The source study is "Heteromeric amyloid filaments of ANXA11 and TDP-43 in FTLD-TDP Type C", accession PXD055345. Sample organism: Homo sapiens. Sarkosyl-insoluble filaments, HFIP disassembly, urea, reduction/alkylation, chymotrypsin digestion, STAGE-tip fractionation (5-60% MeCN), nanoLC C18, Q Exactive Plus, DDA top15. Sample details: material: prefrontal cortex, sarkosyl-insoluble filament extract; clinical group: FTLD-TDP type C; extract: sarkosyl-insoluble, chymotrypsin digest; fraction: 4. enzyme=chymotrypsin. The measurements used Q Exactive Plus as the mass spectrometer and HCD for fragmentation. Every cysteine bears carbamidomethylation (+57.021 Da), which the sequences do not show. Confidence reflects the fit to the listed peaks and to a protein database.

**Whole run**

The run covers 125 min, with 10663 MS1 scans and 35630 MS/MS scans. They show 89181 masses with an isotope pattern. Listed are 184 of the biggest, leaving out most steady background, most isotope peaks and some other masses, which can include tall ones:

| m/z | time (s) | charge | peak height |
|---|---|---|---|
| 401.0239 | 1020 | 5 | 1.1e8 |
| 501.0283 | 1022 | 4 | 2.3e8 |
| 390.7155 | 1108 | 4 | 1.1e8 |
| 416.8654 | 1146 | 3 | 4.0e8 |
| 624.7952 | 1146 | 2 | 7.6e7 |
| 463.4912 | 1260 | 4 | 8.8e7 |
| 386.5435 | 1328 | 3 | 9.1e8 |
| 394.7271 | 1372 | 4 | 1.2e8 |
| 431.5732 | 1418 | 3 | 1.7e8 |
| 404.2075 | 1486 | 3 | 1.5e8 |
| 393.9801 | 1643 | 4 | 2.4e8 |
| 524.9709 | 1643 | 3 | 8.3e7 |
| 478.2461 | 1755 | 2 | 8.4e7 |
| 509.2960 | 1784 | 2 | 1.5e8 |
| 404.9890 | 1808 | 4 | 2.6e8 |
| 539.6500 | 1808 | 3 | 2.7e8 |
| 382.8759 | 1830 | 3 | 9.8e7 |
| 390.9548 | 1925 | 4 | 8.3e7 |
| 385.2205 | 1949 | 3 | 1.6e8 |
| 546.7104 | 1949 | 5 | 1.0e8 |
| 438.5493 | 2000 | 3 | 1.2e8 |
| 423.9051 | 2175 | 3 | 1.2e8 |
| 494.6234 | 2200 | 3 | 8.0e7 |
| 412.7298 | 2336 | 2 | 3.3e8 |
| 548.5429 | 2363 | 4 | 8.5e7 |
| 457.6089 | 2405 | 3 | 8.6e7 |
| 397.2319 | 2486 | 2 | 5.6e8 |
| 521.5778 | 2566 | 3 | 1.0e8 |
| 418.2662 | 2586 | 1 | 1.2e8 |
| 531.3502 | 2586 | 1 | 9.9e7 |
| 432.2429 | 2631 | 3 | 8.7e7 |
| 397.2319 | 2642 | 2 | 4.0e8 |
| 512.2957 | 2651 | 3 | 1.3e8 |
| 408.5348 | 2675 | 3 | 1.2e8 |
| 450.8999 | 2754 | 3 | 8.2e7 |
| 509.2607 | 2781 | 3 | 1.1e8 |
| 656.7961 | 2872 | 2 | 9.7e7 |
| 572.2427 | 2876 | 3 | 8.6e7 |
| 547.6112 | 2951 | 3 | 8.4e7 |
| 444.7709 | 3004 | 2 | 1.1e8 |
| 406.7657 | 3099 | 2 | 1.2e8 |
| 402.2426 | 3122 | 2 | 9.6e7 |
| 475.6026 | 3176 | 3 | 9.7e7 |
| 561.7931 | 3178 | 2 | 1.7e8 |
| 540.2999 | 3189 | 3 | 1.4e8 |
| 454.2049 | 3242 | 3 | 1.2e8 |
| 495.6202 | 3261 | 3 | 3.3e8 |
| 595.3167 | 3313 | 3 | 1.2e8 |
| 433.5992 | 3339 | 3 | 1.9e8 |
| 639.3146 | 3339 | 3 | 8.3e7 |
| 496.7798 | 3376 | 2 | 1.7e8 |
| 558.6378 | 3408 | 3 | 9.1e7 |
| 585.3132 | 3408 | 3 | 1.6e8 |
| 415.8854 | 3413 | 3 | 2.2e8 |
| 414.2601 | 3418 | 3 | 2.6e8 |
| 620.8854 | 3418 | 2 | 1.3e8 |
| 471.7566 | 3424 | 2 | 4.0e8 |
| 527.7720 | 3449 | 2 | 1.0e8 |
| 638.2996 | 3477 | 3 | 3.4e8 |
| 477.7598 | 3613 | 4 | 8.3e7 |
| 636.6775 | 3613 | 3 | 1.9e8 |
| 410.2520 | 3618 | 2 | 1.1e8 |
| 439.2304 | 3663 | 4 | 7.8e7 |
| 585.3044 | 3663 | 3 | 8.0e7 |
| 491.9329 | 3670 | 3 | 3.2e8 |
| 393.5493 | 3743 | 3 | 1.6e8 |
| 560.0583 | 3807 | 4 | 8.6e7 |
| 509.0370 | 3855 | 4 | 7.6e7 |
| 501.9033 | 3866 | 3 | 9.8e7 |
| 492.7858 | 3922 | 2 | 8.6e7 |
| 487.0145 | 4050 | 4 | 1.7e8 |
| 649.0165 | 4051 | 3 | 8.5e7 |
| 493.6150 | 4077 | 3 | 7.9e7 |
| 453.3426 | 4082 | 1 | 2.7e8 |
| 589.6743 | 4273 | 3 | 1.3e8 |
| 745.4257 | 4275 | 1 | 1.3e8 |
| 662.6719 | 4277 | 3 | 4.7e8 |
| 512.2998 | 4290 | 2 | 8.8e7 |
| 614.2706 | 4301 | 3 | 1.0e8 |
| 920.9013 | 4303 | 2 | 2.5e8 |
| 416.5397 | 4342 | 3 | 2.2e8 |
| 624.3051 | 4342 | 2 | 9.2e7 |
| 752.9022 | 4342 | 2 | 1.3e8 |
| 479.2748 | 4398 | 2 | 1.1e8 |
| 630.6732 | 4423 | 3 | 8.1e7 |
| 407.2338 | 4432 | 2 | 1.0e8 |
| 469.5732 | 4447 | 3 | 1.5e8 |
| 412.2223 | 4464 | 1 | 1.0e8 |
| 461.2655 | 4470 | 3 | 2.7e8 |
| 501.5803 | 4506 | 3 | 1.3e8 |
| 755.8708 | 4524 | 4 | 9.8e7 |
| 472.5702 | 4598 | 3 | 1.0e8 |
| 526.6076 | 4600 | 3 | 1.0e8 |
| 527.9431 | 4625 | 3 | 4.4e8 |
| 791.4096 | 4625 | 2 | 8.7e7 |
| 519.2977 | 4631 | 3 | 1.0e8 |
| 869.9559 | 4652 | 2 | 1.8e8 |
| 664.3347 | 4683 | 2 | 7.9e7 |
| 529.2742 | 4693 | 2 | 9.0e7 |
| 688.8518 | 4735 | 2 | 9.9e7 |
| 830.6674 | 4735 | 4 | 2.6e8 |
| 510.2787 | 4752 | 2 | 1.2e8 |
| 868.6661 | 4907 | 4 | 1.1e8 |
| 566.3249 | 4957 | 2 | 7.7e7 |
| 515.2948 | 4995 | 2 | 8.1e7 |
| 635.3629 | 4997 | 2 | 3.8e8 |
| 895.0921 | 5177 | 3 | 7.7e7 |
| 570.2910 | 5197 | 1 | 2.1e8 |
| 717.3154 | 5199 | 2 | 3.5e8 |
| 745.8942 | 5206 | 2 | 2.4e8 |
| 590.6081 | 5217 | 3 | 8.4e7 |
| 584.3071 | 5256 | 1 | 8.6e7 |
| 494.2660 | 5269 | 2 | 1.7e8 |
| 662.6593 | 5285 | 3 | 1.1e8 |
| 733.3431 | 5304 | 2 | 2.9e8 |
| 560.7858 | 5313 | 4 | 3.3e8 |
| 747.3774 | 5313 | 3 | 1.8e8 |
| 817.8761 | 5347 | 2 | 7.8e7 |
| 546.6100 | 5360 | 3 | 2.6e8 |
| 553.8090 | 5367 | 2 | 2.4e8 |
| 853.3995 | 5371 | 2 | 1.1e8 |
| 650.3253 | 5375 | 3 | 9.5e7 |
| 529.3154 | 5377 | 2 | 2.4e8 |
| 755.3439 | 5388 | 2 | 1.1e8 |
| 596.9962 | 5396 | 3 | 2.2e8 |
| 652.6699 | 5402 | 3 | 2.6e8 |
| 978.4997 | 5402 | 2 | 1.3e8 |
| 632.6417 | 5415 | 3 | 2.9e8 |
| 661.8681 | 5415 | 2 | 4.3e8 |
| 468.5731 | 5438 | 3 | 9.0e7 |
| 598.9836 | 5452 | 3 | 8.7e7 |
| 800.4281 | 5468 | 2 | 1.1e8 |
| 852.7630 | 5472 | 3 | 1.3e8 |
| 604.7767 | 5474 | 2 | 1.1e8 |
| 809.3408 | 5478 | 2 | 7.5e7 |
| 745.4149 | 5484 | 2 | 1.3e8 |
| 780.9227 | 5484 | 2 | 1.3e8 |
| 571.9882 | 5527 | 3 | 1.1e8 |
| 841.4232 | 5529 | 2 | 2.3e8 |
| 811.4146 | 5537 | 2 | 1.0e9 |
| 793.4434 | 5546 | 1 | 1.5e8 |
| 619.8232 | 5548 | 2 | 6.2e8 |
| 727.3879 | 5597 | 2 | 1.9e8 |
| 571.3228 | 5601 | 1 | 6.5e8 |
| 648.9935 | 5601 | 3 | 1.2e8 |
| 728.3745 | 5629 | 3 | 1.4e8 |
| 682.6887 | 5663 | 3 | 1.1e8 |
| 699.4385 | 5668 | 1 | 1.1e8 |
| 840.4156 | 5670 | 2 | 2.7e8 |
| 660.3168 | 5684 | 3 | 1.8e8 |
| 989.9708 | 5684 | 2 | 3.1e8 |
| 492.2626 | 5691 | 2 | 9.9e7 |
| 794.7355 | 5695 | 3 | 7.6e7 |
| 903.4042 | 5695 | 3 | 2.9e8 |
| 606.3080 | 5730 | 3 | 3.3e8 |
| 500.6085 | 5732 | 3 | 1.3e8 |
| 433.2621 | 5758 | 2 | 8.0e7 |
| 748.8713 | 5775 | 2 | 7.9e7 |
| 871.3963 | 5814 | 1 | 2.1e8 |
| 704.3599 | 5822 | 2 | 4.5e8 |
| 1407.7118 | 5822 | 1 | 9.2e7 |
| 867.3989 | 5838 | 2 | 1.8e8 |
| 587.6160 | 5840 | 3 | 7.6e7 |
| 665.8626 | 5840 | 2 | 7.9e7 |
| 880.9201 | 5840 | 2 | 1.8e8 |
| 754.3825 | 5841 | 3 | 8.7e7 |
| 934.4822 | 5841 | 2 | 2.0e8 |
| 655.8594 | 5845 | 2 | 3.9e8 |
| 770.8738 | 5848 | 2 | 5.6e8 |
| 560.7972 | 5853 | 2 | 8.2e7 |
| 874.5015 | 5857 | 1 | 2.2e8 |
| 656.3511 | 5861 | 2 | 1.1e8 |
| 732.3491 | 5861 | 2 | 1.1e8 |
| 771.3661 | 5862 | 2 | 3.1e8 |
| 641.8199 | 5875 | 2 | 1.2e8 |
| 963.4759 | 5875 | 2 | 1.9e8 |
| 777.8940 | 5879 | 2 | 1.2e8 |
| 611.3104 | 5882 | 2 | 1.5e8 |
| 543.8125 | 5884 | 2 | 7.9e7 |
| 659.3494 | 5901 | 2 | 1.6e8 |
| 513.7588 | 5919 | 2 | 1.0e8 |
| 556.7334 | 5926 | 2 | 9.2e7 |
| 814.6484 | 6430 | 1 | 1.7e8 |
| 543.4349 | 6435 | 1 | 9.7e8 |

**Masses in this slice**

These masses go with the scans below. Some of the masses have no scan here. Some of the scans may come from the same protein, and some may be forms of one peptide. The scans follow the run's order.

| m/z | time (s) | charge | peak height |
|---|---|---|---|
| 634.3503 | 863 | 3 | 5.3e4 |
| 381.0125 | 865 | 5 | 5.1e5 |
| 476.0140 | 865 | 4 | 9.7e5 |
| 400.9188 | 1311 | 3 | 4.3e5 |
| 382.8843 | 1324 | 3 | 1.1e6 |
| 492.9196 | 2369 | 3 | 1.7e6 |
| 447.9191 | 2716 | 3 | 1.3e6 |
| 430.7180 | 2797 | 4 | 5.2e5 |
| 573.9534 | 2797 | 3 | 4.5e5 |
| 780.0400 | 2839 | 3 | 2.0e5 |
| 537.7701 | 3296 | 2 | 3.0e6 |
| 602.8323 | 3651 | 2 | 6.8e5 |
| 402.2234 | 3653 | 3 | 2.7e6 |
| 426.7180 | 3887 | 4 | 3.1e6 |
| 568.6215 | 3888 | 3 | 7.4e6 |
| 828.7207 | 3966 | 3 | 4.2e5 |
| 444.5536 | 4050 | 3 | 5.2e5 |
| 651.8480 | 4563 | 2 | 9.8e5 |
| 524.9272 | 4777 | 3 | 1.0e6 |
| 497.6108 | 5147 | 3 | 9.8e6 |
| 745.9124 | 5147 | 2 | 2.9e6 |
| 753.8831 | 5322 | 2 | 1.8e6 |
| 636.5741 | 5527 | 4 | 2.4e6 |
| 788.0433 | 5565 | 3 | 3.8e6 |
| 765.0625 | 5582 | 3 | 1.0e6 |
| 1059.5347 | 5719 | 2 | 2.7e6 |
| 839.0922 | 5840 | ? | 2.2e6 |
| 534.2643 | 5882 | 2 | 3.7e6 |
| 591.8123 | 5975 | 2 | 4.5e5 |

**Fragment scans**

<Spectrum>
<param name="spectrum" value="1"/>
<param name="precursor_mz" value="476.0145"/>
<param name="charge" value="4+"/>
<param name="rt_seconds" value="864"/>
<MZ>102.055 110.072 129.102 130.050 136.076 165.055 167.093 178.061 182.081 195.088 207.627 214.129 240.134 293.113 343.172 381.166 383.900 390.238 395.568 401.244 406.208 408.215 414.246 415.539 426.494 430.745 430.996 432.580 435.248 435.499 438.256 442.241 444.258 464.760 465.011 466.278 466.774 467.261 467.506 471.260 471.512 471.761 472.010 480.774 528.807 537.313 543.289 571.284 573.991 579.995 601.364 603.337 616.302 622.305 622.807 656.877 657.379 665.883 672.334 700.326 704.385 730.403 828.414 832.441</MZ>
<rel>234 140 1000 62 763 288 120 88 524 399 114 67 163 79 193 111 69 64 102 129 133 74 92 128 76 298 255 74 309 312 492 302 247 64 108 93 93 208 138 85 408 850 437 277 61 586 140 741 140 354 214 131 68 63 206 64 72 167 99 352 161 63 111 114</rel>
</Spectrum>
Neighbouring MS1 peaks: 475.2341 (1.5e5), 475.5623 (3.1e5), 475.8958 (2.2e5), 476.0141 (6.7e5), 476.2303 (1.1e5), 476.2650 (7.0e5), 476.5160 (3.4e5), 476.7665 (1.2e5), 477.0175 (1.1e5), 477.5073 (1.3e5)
Assigned peaks: 102.055: immonium E, 110.072: immonium H, 136.076: immonium Y, 182.081: y1, 214.129: b2, 343.172: b3, 401.244: y9 3+, 408.215: y6-NH3 2+, 414.246: a4, 442.241: b4, 444.258: y10 3+, 466.278: y3, 471.260: b8 2+, 471.512: parent-H2O 4+, 471.761: parent-NH3 4+, 472.010: parent-NH3 4+ isotope, 480.774: y7 2+, 528.807: y8-NH3 2+, 537.313: y8 2+, 543.289: a5, 571.284: b5, 573.991: b14 3+, 601.364: y9 2+, 603.337: y4, 656.877: y10-H2O 2+, 657.379: y10-H2O 2+ isotope, 665.883: y10 2+, 672.334: a6, 700.326: b6, 704.385: y5, 730.403: y11 2+, 828.414: b7, 832.441: y6
Candidates, best first:
  GREVEEKIKQTHRKY (99%)
Protein: Lon protease homolog, mitochondrial (LONP1, P36776)

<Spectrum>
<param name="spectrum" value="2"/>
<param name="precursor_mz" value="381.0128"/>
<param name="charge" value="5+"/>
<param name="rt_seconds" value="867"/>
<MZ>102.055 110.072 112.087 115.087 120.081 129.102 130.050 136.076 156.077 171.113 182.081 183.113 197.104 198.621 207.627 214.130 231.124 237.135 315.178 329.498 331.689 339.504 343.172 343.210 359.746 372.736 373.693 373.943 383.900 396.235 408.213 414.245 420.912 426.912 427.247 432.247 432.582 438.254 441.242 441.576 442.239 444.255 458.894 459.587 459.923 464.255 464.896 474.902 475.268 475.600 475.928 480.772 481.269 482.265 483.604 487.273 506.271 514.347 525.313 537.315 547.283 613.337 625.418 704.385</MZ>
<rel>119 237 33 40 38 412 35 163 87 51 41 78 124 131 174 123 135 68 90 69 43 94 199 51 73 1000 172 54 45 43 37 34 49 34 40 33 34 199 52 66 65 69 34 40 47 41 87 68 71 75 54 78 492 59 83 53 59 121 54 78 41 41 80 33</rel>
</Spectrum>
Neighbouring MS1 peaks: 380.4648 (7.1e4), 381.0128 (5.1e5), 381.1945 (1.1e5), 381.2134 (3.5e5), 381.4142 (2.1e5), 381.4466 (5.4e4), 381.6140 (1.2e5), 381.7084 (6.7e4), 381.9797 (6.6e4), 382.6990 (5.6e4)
Same neutral mass as scan 1, in a different charge state and at about the same time. Shared peaks include scan 1's b2, b3, b4, y1, y5, y7 2+, y8 2+ and y10 3+.
Assigned peaks: 102.055: immonium E, 110.072: immonium H, 112.087: immonium R-NH3, 136.076: immonium Y, 182.081: y1, 197.104: b2-NH3, 214.130: b2, 315.178: a3, 343.172: b3, 408.213: y6-NH3 2+, 414.245: a4, 442.239: b4, 444.255: y10 3+, 480.772: y7 2+, 487.273: y11 3+, 537.315: y8 2+, 704.385: y5
Candidates, best first:
  GREVEEKIKQTHRKY (99%)
Protein: Lon protease homolog, mitochondrial (LONP1, P36776)

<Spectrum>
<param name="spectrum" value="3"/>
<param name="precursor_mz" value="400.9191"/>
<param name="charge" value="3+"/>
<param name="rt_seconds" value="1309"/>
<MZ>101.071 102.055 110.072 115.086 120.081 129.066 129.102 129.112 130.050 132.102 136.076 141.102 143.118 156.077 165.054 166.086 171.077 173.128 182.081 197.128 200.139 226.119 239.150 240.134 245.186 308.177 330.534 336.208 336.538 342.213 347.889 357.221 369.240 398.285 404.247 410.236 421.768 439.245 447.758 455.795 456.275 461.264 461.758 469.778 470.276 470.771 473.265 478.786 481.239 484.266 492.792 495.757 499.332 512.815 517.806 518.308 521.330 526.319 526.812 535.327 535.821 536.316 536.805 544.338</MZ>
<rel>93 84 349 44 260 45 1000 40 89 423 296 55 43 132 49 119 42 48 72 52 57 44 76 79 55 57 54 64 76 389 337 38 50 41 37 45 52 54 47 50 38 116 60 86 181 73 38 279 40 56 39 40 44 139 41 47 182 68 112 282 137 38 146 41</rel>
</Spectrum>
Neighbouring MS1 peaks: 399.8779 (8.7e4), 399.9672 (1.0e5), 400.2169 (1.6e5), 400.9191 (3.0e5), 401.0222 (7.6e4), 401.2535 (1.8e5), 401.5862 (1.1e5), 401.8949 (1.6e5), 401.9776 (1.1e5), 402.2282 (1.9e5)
Assigned peaks: 101.071: immonium Q, 129.112: a1, 132.102: y1, 245.186: y2, 369.240: b6-H2O 2+, 398.285: b3, 421.768: b7 2+, 469.778: b8-H2O 2+, 470.276: b8-NH3 2+, 478.786: b8 2+, 499.332: b4, 526.319: b9-H2O 2+, 526.812: b9-NH3 2+, 535.327: b9 2+
Candidates, best first:
  RKITKQSNLL (98%)
Protein: Microtubule-associated serine/threonine-protein kinase 1 (MAST1, Q9Y2H9)

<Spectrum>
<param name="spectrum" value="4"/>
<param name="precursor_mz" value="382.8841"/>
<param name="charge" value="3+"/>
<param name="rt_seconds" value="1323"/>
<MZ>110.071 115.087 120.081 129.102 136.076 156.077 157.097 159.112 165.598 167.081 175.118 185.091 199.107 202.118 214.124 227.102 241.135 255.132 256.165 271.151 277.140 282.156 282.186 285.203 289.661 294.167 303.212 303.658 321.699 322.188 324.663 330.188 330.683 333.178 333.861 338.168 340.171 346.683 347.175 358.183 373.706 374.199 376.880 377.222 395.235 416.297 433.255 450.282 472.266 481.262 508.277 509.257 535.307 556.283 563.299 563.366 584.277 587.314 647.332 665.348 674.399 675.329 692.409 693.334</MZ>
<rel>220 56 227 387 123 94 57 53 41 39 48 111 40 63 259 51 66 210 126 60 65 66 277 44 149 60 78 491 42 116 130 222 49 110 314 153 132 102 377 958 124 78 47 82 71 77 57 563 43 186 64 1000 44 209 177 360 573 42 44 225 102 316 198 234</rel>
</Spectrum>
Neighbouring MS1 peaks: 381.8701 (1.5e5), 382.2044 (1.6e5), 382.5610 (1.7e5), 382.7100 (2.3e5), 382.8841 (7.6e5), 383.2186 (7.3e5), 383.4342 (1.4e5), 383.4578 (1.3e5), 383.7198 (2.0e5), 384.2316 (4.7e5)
Assigned peaks: 120.081: immonium F, 271.151: b3, 282.186: y4 2+, 322.188: y2, 330.188: a4, 340.171: b4-H2O, 358.183: b4, 376.880: parent-H2O 3+, 395.235: y6 2+, 433.255: y3-NH3, 450.282: y3, 556.283: a6, 563.366: y4, 584.277: b6, 674.399: y5-H2O, 692.409: y5
Candidates, best first:
  RGGSPEIKRF (99%)
Protein: Microtubule-associated serine/threonine-protein kinase 1 (MAST1, Q9Y2H9)

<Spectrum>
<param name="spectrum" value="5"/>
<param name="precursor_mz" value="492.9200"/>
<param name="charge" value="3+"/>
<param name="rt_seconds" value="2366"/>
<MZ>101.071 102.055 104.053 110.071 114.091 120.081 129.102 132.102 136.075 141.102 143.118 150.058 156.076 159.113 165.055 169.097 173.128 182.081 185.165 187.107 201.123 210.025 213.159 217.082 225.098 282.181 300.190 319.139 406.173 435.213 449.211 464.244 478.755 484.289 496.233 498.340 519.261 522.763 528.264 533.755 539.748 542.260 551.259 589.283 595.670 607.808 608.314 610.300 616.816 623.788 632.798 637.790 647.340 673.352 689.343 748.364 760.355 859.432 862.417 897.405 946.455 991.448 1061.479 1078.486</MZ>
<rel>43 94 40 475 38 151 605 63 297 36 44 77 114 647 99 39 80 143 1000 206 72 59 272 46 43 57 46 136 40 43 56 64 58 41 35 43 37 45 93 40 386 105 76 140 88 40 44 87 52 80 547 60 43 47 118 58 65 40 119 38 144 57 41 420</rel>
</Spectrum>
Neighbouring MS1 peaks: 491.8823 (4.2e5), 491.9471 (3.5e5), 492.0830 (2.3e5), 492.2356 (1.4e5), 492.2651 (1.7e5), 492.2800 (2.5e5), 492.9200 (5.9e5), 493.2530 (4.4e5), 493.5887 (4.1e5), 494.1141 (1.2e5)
Assigned peaks: 102.055: immonium E, 110.071: immonium H, 136.075: immonium Y, 159.113: SV-CO internal, 169.097: SV-H2O internal, 173.128: LS-CO internal, 182.081: y1, 185.165: a2, 187.107: SV internal, 201.123: LS internal, 213.159: b2, 217.082: SE internal, 225.098: SH internal, 282.181: b3-H2O, 300.190: b3, 319.139: y2, 406.173: y3, 496.233: y8 2+, 539.748: y9 2+, 589.283: y10 2+, 623.788: y11-H2O 2+, 632.798: y11 2+, 689.343: y12 2+, 748.364: y6, 862.417: y7, 991.448: y8, 1078.486: y9
Candidates, best first:
  VLSVSENSRVSHY (99%)
Protein: Crk-like protein (CRKL, P46109) (or a close relative)

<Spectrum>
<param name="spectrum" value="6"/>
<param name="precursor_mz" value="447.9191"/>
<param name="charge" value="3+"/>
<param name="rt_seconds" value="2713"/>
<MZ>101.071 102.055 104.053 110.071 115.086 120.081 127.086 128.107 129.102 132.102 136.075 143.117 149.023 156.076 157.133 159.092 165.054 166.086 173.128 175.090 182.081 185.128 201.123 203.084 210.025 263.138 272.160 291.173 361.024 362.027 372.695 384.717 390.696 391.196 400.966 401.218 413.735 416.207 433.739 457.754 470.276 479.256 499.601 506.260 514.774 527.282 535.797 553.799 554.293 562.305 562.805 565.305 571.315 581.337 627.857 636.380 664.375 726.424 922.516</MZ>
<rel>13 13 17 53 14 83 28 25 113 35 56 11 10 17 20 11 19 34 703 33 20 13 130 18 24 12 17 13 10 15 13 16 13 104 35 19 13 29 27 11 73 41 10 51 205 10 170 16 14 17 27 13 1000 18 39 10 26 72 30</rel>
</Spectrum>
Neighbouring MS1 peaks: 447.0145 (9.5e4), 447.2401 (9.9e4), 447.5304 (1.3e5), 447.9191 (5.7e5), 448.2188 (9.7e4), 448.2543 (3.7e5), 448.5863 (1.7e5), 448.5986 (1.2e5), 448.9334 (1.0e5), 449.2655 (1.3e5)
Assigned peaks: 101.071: immonium Q, 104.053: immonium M, 132.102: y1, 157.133: LA-CO internal, 173.128: a2, 175.090: AM-CO internal, 185.128: LA internal, 201.123: b2, 203.084: AM internal, 272.160: b3, 416.207: AMGR internal, 470.276: y8 2+, 527.282: y9-NH3 2+, 535.797: y9 2+, 562.805: y10-NH3 2+, 571.315: y10 2+, 627.857: y11 2+, 726.424: y6, 922.516: y8-NH3
Candidates, best first:
  SLAMGRPVRQNL (99%)
Protein: Lon protease homolog, mitochondrial (LONP1, P36776)

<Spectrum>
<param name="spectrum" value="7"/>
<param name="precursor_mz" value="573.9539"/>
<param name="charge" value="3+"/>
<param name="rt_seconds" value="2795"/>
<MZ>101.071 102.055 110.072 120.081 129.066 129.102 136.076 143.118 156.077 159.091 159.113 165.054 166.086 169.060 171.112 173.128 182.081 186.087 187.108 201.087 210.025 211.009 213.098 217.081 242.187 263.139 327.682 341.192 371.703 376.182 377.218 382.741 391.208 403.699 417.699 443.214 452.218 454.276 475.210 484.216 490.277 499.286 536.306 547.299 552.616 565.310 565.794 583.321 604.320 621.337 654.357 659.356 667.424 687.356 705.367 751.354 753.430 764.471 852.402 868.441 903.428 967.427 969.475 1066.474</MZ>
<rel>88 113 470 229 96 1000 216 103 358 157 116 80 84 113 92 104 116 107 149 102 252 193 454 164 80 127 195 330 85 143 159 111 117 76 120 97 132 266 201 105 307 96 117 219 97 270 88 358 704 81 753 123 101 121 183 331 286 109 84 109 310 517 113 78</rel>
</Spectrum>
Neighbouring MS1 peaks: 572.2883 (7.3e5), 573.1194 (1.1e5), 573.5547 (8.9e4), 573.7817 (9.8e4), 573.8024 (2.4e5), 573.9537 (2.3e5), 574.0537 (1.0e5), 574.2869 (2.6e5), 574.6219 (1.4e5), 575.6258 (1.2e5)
Assigned peaks: 102.055: immonium E, 110.072: immonium H, 120.081: immonium F, 143.118: VA-CO internal, 156.077: y1, 159.113: SV-CO internal, 171.112: VA internal, 187.108: SV internal, 201.087: AE internal, 213.098: y2, 217.081: TD internal, 242.187: IK internal, 327.682: y6 2+, 341.192: y3, 376.182: b7 2+, 377.218: y7 2+, 391.208: b3, 417.699: b8-H2O 2+, 454.276: y4, 475.210: b9-H2O 2+, 484.216: b9 2+, 490.277: b4, 547.299: b5, 565.310: y5-H2O, 583.321: y5, 604.320: b6, 654.357: y6, 687.356: b7-CH4SO, 751.354: b7, 753.430: y7, 852.402: b8, 903.428: b9-CH4SO, 967.427: b9
Candidates, best first:
  RFSVGGM(ox)TDVAEIKGH (99%)
Protein: Lon protease homolog, mitochondrial (LONP1, P36776)

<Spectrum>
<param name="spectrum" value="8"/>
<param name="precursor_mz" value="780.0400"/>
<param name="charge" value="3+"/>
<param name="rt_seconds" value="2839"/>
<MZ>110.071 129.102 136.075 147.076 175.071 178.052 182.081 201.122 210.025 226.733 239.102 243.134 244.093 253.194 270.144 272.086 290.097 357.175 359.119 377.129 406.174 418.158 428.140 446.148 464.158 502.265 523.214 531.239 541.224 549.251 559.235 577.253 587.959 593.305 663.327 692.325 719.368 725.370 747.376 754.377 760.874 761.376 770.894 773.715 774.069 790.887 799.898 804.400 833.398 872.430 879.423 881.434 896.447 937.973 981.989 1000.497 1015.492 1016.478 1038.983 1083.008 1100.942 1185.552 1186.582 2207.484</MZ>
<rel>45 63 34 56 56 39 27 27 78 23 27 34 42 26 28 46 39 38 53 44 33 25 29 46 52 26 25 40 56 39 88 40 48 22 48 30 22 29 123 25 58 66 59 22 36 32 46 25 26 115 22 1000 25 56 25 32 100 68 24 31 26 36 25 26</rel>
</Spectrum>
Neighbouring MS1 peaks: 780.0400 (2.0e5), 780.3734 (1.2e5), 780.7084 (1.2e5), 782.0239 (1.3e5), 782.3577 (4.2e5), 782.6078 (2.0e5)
Assigned peaks: 110.071: immonium H, 136.075: immonium Y, 147.076: a2, 175.071: b2, 182.081: y1, 201.122: SL internal, 244.093: b3-H2O, 272.086: SSD-H2O internal, 290.097: SSD internal, 359.119: b4-H2O, 377.129: b4, 406.174: y3, 446.148: b5-H2O, 464.158: b5, 549.251: a6, 559.235: b6-H2O, 577.253: b6, 593.305: y11 2+, 760.874: y14 2+, 761.376: y14 2+ isotope, 804.400: y15 2+, 872.430: y17-H2O 2+, 881.434: y17 2+, 937.973: y18 2+, 1015.492: y9
Candidates, best first:
  SSSDSLPGSPTHGLPARSPTHSY (90%)
Protein: Microtubule-associated serine/threonine-protein kinase 1 (MAST1, Q9Y2H9)

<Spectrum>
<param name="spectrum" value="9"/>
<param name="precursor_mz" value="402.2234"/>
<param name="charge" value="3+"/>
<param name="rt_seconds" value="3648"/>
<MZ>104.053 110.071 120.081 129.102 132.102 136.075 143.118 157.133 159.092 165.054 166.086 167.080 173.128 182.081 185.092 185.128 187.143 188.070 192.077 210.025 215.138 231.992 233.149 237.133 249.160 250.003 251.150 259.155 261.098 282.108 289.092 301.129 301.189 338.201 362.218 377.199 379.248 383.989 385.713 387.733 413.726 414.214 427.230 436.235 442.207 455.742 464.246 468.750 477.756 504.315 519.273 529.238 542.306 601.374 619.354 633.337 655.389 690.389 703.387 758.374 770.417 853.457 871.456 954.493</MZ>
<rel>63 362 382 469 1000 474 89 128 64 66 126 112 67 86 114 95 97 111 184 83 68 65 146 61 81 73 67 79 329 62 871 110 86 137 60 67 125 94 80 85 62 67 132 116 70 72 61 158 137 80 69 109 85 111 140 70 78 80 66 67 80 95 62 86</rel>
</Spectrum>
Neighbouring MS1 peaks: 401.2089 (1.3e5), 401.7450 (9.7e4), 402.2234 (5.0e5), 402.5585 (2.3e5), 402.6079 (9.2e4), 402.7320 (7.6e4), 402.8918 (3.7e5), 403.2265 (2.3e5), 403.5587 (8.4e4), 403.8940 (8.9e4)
Assigned peaks: 110.071: immonium H, 132.102: y1, 136.075: immonium Y, 215.138: y2-H2O, 233.149: y2, 362.218: b3-NH3, 377.199: b6-NH3 2+, 379.248: b3, 385.713: b6 2+, 414.214: IHY internal, 427.230: b7-H2O 2+, 436.235: b7 2+, 477.756: b8-H2O 2+, 529.238: HYLD internal, 542.306: b4, 655.389: b5, 770.417: b6, 853.457: b7-H2O, 871.456: b7, 954.493: b8-H2O
Candidates, best first:
  KIHYLDTTTL (99%)
Protein: Crk-like protein (CRKL, P46109) (or a close relative)

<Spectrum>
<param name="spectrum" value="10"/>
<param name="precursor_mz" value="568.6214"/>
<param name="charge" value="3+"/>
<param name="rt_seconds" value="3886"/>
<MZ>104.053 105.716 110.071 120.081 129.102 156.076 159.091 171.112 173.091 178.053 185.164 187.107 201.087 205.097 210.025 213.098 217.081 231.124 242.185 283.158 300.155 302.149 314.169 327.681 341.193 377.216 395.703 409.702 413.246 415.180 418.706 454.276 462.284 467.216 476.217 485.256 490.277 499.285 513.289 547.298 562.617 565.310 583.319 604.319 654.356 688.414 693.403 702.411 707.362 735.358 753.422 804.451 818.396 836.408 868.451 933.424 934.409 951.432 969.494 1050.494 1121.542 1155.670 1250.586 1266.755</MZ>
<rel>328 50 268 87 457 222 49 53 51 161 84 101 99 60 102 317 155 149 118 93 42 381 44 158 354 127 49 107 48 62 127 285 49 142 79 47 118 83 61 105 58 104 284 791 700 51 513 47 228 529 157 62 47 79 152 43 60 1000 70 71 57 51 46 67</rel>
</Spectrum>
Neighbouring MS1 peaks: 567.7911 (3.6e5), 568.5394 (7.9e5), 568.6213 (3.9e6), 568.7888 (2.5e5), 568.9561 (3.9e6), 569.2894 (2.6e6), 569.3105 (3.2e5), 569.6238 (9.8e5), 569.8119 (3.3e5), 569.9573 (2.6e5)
Against scan 7, the neutral mass is about 16.00 Da lighter. Shared peaks include that scan's y2, y3, y4, y5, y6, y6 2+, y7 and y7 2+. Shifted by that mass, divided by the ion's charge: scan 7's b7 to 735.358, b8 to 836.408, b9 to 951.432, b9 2+ to 476.217.
Assigned peaks: 104.053: immonium M, 110.071: immonium H, 120.081: immonium F, 156.076: y1, 171.112: VA internal, 173.091: AE-CO internal, 187.107: SV internal, 201.087: AE internal, 213.098: y2, 217.081: TD internal, 242.185: IK internal, 283.158: y5-H2O 2+, 300.155: VAE internal, 314.169: AEI internal, 327.681: y6 2+, 341.193: y3, 377.216: y7 2+, 409.702: b8-H2O 2+, 415.180: DVAE internal, 418.706: b8 2+, 454.276: y4, 462.284: a4, 467.216: b9-H2O 2+, 476.217: b9 2+, 485.256: y9 2+, 490.277: b4, 547.298: b5, 562.617: parent-H2O 3+, 565.310: y5-H2O, 583.319: y5, 604.319: b6, 654.356: y6, 707.362: a7, 735.358: b7, 753.422: y7, 818.396: b8-H2O, 836.408: b8, 868.451: y8, 933.424: b9-H2O, 934.409: b9-NH3, 951.432: b9, 969.494: y9, 1050.494: b10, 1121.542: b11, 1250.586: b12
Candidates, best first:
  RFSVGGMTDVAEIKGH (99%)
Protein: Lon protease homolog, mitochondrial (LONP1, P36776)

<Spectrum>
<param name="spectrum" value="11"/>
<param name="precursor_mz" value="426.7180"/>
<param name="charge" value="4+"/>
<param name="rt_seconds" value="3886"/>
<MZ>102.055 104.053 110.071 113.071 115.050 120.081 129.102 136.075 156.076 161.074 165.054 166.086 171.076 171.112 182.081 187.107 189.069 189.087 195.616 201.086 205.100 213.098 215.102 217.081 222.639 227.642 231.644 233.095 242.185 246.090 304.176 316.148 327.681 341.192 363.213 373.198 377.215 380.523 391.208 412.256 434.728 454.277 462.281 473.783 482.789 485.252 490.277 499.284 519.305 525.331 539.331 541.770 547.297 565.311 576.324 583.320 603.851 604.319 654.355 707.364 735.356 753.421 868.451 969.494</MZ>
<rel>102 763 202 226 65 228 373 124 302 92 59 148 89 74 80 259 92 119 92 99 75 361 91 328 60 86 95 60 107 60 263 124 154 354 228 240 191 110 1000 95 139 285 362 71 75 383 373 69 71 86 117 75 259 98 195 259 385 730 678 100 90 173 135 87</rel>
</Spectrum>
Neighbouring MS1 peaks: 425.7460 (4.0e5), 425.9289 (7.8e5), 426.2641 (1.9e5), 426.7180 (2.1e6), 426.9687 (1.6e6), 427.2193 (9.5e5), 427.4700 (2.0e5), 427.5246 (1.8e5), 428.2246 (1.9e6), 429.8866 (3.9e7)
Same neutral mass as scan 10, at another charge and at about the same time. Recurring here: that scan's y5, y6, y6 2+, y7, y7 2+, y8, y9 and y9 2+.
Assigned peaks: 102.055: immonium E, 104.053: immonium M, 110.071: immonium H, 115.050: GG internal, 120.081: immonium F, 156.076: y1, 161.074: GM-CO internal, 171.112: VA internal, 187.107: SV internal, 189.069: GM internal, 189.087: TD-CO internal, 201.086: AE internal, 205.100: MT-CO internal, 213.098: y2, 215.102: DV internal, 217.081: TD internal, 227.642: y4 2+, 233.095: MT internal, 242.185: IK internal, 246.090: GGM internal, 304.176: b2, 316.148: TDV internal, 327.681: y6 2+, 341.192: y3, 363.213: a3, 373.198: b3-H2O, 377.215: y7 2+, 391.208: b3, 434.728: y8 2+, 454.277: y4, 462.281: a4, 485.252: y9 2+, 490.277: b4, 519.305: a5, 541.770: y10-H2O 2+, 547.297: b5, 565.311: y5-H2O, 576.324: a6, 583.320: y5, 604.319: b6, 654.355: y6, 707.364: a7, 735.356: b7, 753.421: y7, 868.451: y8, 969.494: y9
Candidates, best first:
  RFSVGGMTDVAEIKGH (99%)
Protein: Lon protease homolog, mitochondrial (LONP1, P36776)

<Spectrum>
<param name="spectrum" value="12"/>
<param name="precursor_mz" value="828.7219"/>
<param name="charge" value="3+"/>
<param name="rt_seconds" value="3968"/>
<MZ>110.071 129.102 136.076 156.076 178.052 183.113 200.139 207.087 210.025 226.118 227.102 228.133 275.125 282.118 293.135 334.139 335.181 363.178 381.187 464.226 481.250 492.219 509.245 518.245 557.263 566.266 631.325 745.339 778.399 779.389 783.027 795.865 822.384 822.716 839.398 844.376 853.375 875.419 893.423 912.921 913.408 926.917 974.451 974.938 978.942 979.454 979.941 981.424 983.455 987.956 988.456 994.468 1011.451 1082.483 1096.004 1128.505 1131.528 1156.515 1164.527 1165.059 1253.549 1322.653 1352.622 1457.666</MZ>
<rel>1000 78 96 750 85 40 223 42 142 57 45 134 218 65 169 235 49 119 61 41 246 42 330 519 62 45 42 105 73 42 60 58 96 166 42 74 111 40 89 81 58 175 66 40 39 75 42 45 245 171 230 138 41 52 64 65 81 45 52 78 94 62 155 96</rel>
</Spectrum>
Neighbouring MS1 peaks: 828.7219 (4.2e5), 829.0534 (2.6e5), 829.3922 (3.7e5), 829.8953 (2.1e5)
Assigned peaks: none made
Candidates, best first: no confident match

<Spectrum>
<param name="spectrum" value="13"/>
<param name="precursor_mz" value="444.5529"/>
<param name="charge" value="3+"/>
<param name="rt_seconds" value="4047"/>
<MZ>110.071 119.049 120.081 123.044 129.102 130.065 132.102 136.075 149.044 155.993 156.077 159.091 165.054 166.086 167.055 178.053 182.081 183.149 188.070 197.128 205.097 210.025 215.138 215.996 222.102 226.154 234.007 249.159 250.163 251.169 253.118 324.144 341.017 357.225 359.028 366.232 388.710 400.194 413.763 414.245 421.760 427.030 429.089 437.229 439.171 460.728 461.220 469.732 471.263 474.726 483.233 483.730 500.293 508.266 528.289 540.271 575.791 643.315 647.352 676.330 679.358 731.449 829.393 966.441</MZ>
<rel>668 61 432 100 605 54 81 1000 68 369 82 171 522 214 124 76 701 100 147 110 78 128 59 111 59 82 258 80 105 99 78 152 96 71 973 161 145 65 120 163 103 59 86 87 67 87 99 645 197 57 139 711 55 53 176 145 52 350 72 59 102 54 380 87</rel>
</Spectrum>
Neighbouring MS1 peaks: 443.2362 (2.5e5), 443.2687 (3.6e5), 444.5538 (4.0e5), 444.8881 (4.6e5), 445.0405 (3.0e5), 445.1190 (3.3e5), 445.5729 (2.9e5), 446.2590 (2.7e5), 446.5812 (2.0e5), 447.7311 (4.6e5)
Assigned peaks: 110.071: immonium H, 136.075: immonium Y, 159.091: immonium W, 182.081: y1, 253.118: y2, 357.225: b3, 414.245: b4, 437.229: WHI internal, 439.171: DWH internal, 471.263: b5, 474.726: b9-H2O 2+, 483.730: b9 2+, 500.293: a6, 508.266: WHIA internal, 528.289: b6, 540.271: b10 2+, 575.791: b11 2+, 643.315: b7, 829.393: b8
Candidates, best first:
  RLSGGGDWHIAY (99%)
Protein: Ubiquitin carboxyl-terminal hydrolase 14 (USP14, P54578)

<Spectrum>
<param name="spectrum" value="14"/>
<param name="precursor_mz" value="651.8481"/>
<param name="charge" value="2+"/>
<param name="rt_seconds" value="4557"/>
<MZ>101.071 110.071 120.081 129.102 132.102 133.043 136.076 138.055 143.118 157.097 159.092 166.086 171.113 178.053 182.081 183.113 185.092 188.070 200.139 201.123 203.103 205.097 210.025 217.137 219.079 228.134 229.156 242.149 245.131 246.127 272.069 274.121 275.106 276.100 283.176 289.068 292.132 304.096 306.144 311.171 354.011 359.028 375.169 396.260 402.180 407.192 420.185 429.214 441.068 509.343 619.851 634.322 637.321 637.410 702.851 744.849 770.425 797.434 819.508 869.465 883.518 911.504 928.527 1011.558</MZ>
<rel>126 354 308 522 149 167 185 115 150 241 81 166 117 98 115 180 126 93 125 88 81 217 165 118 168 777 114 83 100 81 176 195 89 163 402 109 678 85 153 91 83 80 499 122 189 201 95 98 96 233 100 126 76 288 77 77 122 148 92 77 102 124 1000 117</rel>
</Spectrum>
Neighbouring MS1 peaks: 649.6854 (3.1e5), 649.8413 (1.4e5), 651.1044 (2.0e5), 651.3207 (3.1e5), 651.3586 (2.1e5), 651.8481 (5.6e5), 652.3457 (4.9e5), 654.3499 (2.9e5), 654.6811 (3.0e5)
Assigned peaks: 101.071: immonium Q, 129.102: a2, 132.102: y1, 133.043: immonium C(cam), 157.097: b2, 200.139: a3, 228.134: b3, 274.121: y2-H2O, 276.100: GAM(ox) internal, 283.176: PGK internal, 292.132: y2, 311.171: b4-CH4SO, 375.169: b4, 396.260: PGKI internal, 402.180: y3-H2O, 509.343: PGKII internal, 619.851: parent-CH4SO 2+, 770.425: b8, 819.508: b9-CH4SO, 911.504: y8-NH3, 928.527: y8, 1011.558: b10
Candidates, best first:
  VGAM(ox)PGKIIQCL (99%)
Protein: Lon protease homolog, mitochondrial (LONP1, P36776)

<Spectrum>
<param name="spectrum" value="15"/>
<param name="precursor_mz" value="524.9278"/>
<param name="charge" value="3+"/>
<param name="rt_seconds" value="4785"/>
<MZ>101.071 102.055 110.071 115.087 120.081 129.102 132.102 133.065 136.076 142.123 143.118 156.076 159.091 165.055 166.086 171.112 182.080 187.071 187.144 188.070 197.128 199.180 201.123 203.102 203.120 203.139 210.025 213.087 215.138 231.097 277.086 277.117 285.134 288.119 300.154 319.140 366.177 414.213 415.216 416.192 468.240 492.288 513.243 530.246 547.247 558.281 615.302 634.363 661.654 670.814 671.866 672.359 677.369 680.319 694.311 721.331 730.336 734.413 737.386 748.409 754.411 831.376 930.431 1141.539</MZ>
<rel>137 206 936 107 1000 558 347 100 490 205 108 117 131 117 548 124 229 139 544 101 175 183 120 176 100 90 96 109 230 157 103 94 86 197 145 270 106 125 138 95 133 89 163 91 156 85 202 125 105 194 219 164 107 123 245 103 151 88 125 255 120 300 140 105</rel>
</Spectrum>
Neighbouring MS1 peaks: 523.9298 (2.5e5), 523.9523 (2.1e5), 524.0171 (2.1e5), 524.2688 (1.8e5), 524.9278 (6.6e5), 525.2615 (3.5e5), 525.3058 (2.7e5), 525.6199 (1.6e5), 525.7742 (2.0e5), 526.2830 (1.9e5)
Assigned peaks: 102.055: immonium E, 110.071: immonium H, 120.081: immonium F, 136.076: immonium Y, 143.118: GL-CO internal, 171.112: GL internal, 182.080: y1, 187.071: EG internal, 187.144: a2, 197.128: b2-H2O, 203.102: TE-CO internal, 213.087: TE-H2O internal, 215.138: b2, 231.097: TE internal, 285.134: HF internal, 288.119: TEG internal, 300.154: EGL internal, 319.140: y2, 366.177: EVH internal, 416.192: y6 2+, 513.243: EVHF internal, 530.246: y8 2+, 547.247: y4, 615.302: y10 2+, 670.814: y11-H2O 2+, 694.311: y5, 721.331: y12-H2O 2+, 730.336: y12 2+, 831.376: y6, 930.431: y7
Candidates, best first:
  ITEGLEVHFVEHY (99%)
Protein: Lon protease homolog, mitochondrial (LONP1, P36776)

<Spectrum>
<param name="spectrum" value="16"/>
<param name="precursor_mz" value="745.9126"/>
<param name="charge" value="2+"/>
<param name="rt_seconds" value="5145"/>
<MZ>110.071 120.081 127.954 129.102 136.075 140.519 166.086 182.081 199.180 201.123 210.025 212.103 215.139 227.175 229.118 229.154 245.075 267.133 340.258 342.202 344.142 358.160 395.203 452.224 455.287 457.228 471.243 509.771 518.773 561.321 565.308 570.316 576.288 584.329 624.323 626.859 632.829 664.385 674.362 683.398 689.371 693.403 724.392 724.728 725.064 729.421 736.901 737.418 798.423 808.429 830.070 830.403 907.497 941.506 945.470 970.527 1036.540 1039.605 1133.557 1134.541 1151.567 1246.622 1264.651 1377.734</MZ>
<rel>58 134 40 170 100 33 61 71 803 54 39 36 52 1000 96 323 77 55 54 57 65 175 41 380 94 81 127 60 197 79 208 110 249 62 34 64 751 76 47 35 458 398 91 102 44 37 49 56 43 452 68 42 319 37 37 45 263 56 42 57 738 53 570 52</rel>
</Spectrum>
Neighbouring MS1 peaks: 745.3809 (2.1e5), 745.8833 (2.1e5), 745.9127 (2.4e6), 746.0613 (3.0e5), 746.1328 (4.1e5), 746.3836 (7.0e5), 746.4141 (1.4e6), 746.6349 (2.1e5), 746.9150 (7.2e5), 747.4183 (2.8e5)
Assigned peaks: 136.075: immonium Y, 182.081: y1, 199.180: a2, 201.123: ID-CO internal, 227.175: b2, 229.118: ID internal, 245.075: DE internal, 340.258: b3, 342.202: LID internal, 344.142: DEV internal, 358.160: IDE internal, 395.203: y3, 452.224: y4, 455.287: b4, 457.228: IDEV internal, 471.243: LIDE internal, 509.771: y9-H2O 2+, 518.773: y9 2+, 565.308: y5, 576.288: y10 2+, 584.329: b5, 626.859: b11 2+, 632.829: y11 2+, 683.398: b6, 689.371: y12 2+, 693.403: y6, 736.901: parent-H2O 2+, 798.423: b7, 808.429: y7, 907.497: y8, 1036.540: y9, 1039.605: b9, 1133.557: y10-H2O, 1134.541: y10-NH3, 1151.567: y10, 1264.651: y11, 1377.734: y12
Candidates, best first:
  ILIDEVDKIGRGY (99%)
Protein: Lon protease homolog, mitochondrial (LONP1, P36776)

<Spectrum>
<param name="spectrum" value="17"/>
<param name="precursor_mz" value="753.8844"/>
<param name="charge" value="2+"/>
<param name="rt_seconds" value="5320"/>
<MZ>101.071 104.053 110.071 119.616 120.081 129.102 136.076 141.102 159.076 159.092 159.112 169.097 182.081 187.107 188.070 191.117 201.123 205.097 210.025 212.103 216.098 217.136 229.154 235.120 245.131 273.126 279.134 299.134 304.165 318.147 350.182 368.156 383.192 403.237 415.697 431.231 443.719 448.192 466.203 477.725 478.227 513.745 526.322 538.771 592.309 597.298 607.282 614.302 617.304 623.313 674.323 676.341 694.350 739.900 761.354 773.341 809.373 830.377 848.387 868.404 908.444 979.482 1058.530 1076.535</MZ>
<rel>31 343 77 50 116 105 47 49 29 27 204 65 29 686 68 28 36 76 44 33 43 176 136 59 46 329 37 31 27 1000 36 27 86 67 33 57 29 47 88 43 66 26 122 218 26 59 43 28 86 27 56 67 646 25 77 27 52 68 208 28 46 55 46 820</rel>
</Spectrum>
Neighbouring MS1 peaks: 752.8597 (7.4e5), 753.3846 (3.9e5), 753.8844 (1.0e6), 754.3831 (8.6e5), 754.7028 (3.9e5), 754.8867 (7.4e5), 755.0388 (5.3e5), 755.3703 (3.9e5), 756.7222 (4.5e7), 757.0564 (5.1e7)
Assigned peaks: 104.053: immonium M, 110.071: immonium H, 159.112: a2, 169.097: b2-H2O, 187.107: b2, 217.136: MI-CO internal, 229.154: y2, 235.120: PH internal, 245.131: MI internal, 318.147: b3, 383.192: PAVD internal, 403.237: a4, 431.231: b4, 466.203: PHGSS internal, 538.771: y11 2+, 597.298: y6, 617.304: PAVDPH internal, 676.341: y7-H2O, 694.350: y7, 809.373: y8, 908.444: y9, 979.482: y10, 1058.530: y11-H2O, 1076.535: y11
Candidates, best first:
  SVMIPAVDPHGSSPL (99%)
Protein: Microtubule-associated serine/threonine-protein kinase 1 (MAST1, Q9Y2H9)

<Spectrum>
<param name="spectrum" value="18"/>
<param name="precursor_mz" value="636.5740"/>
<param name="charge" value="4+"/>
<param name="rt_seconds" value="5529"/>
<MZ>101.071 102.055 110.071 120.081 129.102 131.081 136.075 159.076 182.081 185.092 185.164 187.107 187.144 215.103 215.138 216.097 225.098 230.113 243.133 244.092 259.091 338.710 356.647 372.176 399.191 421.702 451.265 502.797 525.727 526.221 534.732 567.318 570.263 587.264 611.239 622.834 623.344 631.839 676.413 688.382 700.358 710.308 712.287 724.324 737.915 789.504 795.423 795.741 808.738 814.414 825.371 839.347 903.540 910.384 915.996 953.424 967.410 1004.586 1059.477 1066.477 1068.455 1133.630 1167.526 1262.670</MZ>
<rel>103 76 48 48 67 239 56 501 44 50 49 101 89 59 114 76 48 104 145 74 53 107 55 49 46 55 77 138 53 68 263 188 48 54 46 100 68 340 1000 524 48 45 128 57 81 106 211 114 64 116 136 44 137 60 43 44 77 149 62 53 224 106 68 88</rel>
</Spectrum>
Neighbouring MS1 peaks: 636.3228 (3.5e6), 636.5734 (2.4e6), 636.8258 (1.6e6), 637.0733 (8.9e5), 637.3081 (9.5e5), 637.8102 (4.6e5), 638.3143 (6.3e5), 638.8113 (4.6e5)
Assigned peaks: 101.071: immonium Q, 102.055: immonium E, 110.071: immonium H, 131.081: a2, 136.075: immonium Y, 159.076: b2, 182.081: y1, 187.107: DV-CO internal, 215.103: DV internal, 215.138: EL-CO internal, 216.097: TN internal, 225.098: SH internal, 230.113: b3, 243.133: EL internal, 244.092: QD internal, 259.091: EE internal, 338.710: y5 2+, 356.647: b7 2+, 372.176: LEE internal, 451.265: y3, 502.797: y8 2+, 525.727: b10-H2O 2+, 526.221: b10-NH3 2+, 534.732: b10 2+, 567.318: y9 2+, 622.834: y10-H2O 2+, 631.839: y10 2+, 676.413: y5, 688.382: y11 2+, 712.287: b7, 737.915: y12 2+, 789.504: y6, 795.423: y13 2+, 814.414: y21 3+, 825.371: b8, 903.540: y7, 915.996: y15 2+, 953.424: b9, 1004.586: y8, 1068.455: b10, 1133.630: y9, 1167.526: b11, 1262.670: y10
Candidates, best first:
  TGAESHELQDVLEETNIPKRLY with an M+1 precursor (99%)
Protein: Lon protease homolog, mitochondrial (LONP1, P36776)

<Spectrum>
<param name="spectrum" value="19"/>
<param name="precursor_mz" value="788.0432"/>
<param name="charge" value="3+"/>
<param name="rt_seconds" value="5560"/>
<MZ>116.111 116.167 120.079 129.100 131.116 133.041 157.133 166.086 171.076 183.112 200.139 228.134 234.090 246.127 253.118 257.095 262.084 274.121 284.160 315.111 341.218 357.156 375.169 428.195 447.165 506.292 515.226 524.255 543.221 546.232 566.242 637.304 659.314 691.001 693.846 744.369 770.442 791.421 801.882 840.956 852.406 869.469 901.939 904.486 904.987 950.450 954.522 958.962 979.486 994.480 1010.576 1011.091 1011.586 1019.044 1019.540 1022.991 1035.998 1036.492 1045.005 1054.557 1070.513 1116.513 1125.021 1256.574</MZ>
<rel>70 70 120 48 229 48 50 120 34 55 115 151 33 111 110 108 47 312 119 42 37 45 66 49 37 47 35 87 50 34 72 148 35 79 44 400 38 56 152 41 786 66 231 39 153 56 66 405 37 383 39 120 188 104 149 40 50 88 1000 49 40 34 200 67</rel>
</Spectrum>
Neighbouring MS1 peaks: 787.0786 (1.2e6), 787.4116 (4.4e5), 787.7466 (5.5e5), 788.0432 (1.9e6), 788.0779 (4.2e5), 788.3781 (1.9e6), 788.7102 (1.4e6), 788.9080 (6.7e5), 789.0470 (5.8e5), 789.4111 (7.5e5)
Assigned peaks: 234.090: CT-CO internal, 246.127: a2, 262.084: CT internal, 274.121: b2, 357.156: b3-H2O, 375.169: b3, 428.195: b4-H2O, 447.165: CTAN internal, 524.255: y8 2+, 543.221: b5-NH3, 566.242: y4, 637.304: y10 2+, 659.314: b6, 693.846: y11 2+, 744.369: y12 2+, 801.882: y13 2+, 852.406: y14 2+, 901.939: y15 2+, 950.450: y7, 958.962: y16 2+, 994.480: y17 2+, 1035.998: y18-H2O 2+, 1036.492: y18-NH3 2+, 1045.005: y18 2+, 1116.513: y19-NH3 2+, 1125.021: y19 2+, 1256.574: y10-NH3
Candidates, best first:
  ICTANVTDTIPEPLRDRMEM (99%)
Protein: Lon protease homolog, mitochondrial (LONP1, P36776)

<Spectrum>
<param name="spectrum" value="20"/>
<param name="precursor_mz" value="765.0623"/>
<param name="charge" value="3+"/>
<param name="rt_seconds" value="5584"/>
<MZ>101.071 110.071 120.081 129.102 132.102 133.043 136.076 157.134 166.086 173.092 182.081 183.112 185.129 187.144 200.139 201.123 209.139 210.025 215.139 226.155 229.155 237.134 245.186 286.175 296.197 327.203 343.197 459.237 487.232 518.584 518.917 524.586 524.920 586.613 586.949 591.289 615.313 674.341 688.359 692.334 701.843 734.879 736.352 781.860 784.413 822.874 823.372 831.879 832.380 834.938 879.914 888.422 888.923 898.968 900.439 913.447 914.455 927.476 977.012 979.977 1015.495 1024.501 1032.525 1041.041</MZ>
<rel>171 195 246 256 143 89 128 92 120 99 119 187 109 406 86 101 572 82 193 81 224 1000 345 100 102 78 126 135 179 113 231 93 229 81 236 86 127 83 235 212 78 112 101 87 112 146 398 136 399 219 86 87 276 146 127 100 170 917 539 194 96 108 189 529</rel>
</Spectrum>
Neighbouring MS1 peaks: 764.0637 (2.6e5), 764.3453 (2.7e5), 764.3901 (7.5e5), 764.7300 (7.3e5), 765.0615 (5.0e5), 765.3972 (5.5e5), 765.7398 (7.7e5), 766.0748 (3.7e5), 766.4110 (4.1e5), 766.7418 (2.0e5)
Assigned peaks: 110.071: immonium H, 132.102: y1, 133.043: immonium C(cam), 209.139: a2, 237.134: b2, 245.186: y2, 286.175: TAL internal, 327.203: TPK internal, 591.289: b6, 692.334: b7, 822.874: b17-H2O 2+, 823.372: b17-NH3 2+, 831.879: b17 2+, 832.380: b17 2+ isotope, 879.914: b18-NH3 2+, 888.422: b18 2+, 888.923: b18 2+ isotope
Candidates, best first:
  HVPEGATPKDGPSAGCTIVTALL with an M+2 precursor (90%)
Protein: Lon protease homolog, mitochondrial (LONP1, P36776)

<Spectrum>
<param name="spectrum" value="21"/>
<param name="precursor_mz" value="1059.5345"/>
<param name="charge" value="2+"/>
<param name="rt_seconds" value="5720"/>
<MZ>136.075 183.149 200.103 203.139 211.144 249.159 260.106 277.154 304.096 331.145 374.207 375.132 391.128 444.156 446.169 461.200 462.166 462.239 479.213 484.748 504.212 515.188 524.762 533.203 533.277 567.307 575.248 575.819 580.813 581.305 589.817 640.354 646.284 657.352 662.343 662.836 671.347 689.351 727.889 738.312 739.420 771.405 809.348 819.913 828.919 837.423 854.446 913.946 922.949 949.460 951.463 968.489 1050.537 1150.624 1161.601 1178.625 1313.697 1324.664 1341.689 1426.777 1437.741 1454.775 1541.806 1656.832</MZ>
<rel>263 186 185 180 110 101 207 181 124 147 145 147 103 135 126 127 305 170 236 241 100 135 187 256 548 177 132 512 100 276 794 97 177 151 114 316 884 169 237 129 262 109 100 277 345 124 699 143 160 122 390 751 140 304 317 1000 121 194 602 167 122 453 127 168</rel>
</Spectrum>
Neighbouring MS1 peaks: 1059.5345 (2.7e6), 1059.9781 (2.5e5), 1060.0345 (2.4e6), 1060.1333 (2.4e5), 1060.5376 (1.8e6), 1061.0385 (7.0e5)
Assigned peaks: 136.075: immonium Y, 183.149: PI-CO internal, 200.103: b2, 203.139: y2, 211.144: PI internal, 249.159: IY-CO internal, 260.106: MGA internal, 277.154: IY internal, 304.096: DMG internal, 331.145: MGAA internal, 374.207: PIY internal, 375.132: DMGA internal, 391.128: SDMG internal, 462.239: y5, 479.213: YLSD internal, 524.762: b10-NH3 2+, 533.277: b10 2+, 580.813: b11-H2O 2+, 581.305: b11-NH3 2+, 589.817: b11 2+, 640.354: b6, 646.284: y7-H2O, 662.343: b12-H2O 2+, 662.836: b12-NH3 2+, 671.347: b12 2+, 689.351: PIYLSD internal, 727.889: b13 2+, 739.420: b7, 771.405: b14 2+, 819.913: b15-H2O 2+, 828.919: b15 2+, 837.423: b8-NH3, 854.446: b8, 913.946: b17-H2O 2+, 922.949: b17 2+, 949.460: b18-H2O 2+, 951.463: b9-NH3, 968.489: b9, 1050.537: parent-H2O 2+, 1150.624: a11, 1161.601: b11-NH3, 1178.625: b11, 1313.697: a12, 1324.664: b12-NH3, 1341.689: b12, 1426.777: a13, 1437.741: b13-NH3, 1454.775: b13, 1541.806: b14, 1656.832: b15
Candidates, best first:
  QAGQRVVDNPIYLSDMGAAL (99%)
Protein: Lon protease homolog, mitochondrial (LONP1, P36776)

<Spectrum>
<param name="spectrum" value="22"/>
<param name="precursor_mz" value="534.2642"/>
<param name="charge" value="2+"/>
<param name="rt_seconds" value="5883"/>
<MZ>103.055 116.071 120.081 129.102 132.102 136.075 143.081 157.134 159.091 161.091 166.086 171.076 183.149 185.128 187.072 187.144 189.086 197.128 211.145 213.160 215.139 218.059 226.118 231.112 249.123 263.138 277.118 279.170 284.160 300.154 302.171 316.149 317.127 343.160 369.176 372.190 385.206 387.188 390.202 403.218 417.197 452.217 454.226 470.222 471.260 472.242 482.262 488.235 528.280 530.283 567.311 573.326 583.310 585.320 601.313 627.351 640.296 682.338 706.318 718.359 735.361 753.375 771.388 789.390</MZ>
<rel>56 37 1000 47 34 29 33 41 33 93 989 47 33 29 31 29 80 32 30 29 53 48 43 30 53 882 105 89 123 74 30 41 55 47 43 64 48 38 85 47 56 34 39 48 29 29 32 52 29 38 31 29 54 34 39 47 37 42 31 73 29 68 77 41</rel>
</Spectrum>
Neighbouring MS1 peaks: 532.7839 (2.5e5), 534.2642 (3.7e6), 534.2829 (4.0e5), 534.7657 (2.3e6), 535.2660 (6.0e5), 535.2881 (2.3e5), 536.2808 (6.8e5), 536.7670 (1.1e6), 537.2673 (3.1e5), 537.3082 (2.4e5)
Assigned peaks: 120.081: immonium F, 166.086: y1, 197.128: VP internal, 213.160: LV internal, 218.059: GC internal, 249.123: a2, 263.138: y2, 277.118: b2, 317.127: VGC internal, 372.190: b3-H2O, 390.202: b3, 471.260: b4-H2O, 528.280: b5-H2O, 706.318: b6
Candidates, best first:
  EFLVGCVPF (95%)
Protein: Microtubule-associated serine/threonine-protein kinase 1 (MAST1, Q9Y2H9) (or a close relative)

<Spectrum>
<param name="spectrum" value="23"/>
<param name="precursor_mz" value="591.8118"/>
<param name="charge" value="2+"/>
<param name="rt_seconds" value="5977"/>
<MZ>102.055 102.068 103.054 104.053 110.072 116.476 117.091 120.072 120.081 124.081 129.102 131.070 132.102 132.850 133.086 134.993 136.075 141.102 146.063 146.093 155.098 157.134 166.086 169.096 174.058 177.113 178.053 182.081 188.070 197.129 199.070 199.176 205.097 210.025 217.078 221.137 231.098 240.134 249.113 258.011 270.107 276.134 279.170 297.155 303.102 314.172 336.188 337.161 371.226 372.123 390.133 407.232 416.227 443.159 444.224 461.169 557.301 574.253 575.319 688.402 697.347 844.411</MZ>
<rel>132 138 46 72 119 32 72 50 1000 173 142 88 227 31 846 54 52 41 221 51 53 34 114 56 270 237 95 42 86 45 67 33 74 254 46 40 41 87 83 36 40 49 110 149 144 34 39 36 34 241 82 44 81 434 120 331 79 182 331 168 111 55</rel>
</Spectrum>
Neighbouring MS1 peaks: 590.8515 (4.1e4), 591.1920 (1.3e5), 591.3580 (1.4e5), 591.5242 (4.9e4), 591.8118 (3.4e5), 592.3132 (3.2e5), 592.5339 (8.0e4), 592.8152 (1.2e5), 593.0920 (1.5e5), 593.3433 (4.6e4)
Assigned peaks: none made
Candidates, best first: unassigned

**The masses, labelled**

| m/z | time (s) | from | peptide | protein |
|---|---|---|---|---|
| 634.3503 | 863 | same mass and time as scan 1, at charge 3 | GREVEEKIKQTHRKY | LONP1 |
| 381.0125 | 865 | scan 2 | GREVEEKIKQTHRKY | LONP1 |
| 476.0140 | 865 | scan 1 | GREVEEKIKQTHRKY | LONP1 |
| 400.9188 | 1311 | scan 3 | RKITKQSNLL | MAST1 |
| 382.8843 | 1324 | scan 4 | RGGSPEIKRF | MAST1 |
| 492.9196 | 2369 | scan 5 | VLSVSENSRVSHY | CRKL (or a close relative) |
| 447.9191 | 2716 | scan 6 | SLAMGRPVRQNL | LONP1 |
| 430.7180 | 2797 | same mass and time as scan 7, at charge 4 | RFSVGGM(ox)TDVAEIKGH | LONP1 |
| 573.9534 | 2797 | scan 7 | RFSVGGM(ox)TDVAEIKGH | LONP1 |
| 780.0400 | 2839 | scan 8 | SSSDSLPGSPTHGLPARSPTHSY | MAST1 |
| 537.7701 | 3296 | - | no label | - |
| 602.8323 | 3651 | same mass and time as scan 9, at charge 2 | KIHYLDTTTL | CRKL (or a close relative) |
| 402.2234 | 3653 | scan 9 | KIHYLDTTTL | CRKL (or a close relative) |
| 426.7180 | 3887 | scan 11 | RFSVGGMTDVAEIKGH | LONP1 |
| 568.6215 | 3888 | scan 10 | RFSVGGMTDVAEIKGH | LONP1 |
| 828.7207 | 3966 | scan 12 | no label | - |
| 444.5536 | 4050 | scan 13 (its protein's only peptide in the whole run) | RLSGGGDWHIAY | USP14 (rests on one peptide) |
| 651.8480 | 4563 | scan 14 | VGAM(ox)PGKIIQCL | LONP1 |
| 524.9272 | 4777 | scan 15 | ITEGLEVHFVEHY | LONP1 |
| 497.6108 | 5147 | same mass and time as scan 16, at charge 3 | ILIDEVDKIGRGY | LONP1 |
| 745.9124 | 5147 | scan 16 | ILIDEVDKIGRGY | LONP1 |
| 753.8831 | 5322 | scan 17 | SVMIPAVDPHGSSPL | MAST1 |
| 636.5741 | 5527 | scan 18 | TGAESHELQDVLEETNIPKRLY with an M+1 precursor | LONP1 |
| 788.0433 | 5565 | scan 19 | ICTANVTDTIPEPLRDRMEM | LONP1 |
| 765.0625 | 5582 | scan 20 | HVPEGATPKDGPSAGCTIVTALL with an M+2 precursor | LONP1 |
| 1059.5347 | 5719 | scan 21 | QAGQRVVDNPIYLSDMGAAL | LONP1 |
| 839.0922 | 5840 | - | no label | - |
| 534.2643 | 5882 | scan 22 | EFLVGCVPF | MAST1 (or a close relative) |
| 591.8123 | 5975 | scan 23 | no label | - |

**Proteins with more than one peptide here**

- Scans 1, 2, 6, 7, 10, 11, 14, 15, 16, 18, 19, 20 and 21: 10 peptides of Lon protease homolog, mitochondrial (LONP1, P36776). These scans cover residues 319-360, 380-394, 546-561, 566-577, 587-599, 636-655, 843-877 and 927-939 of its 959 residues.
- Scans 3, 4, 8, 17 and 22: 5 peptides of Microtubule-associated serine/threonine-protein kinase 1 (MAST1, Q9Y2H9). These scans cover residues 579-587, 767-776, 919-933, 1096-1105 and 1119-1141 of its 1570 residues. 1 of the peptides could also come from a close relative.
- Scans 5 and 9: 2 peptides of Crk-like protein (CRKL, P46109). These scans cover residues 49-61 and 89-98 of its 303 residues. Each could also come from a close relative.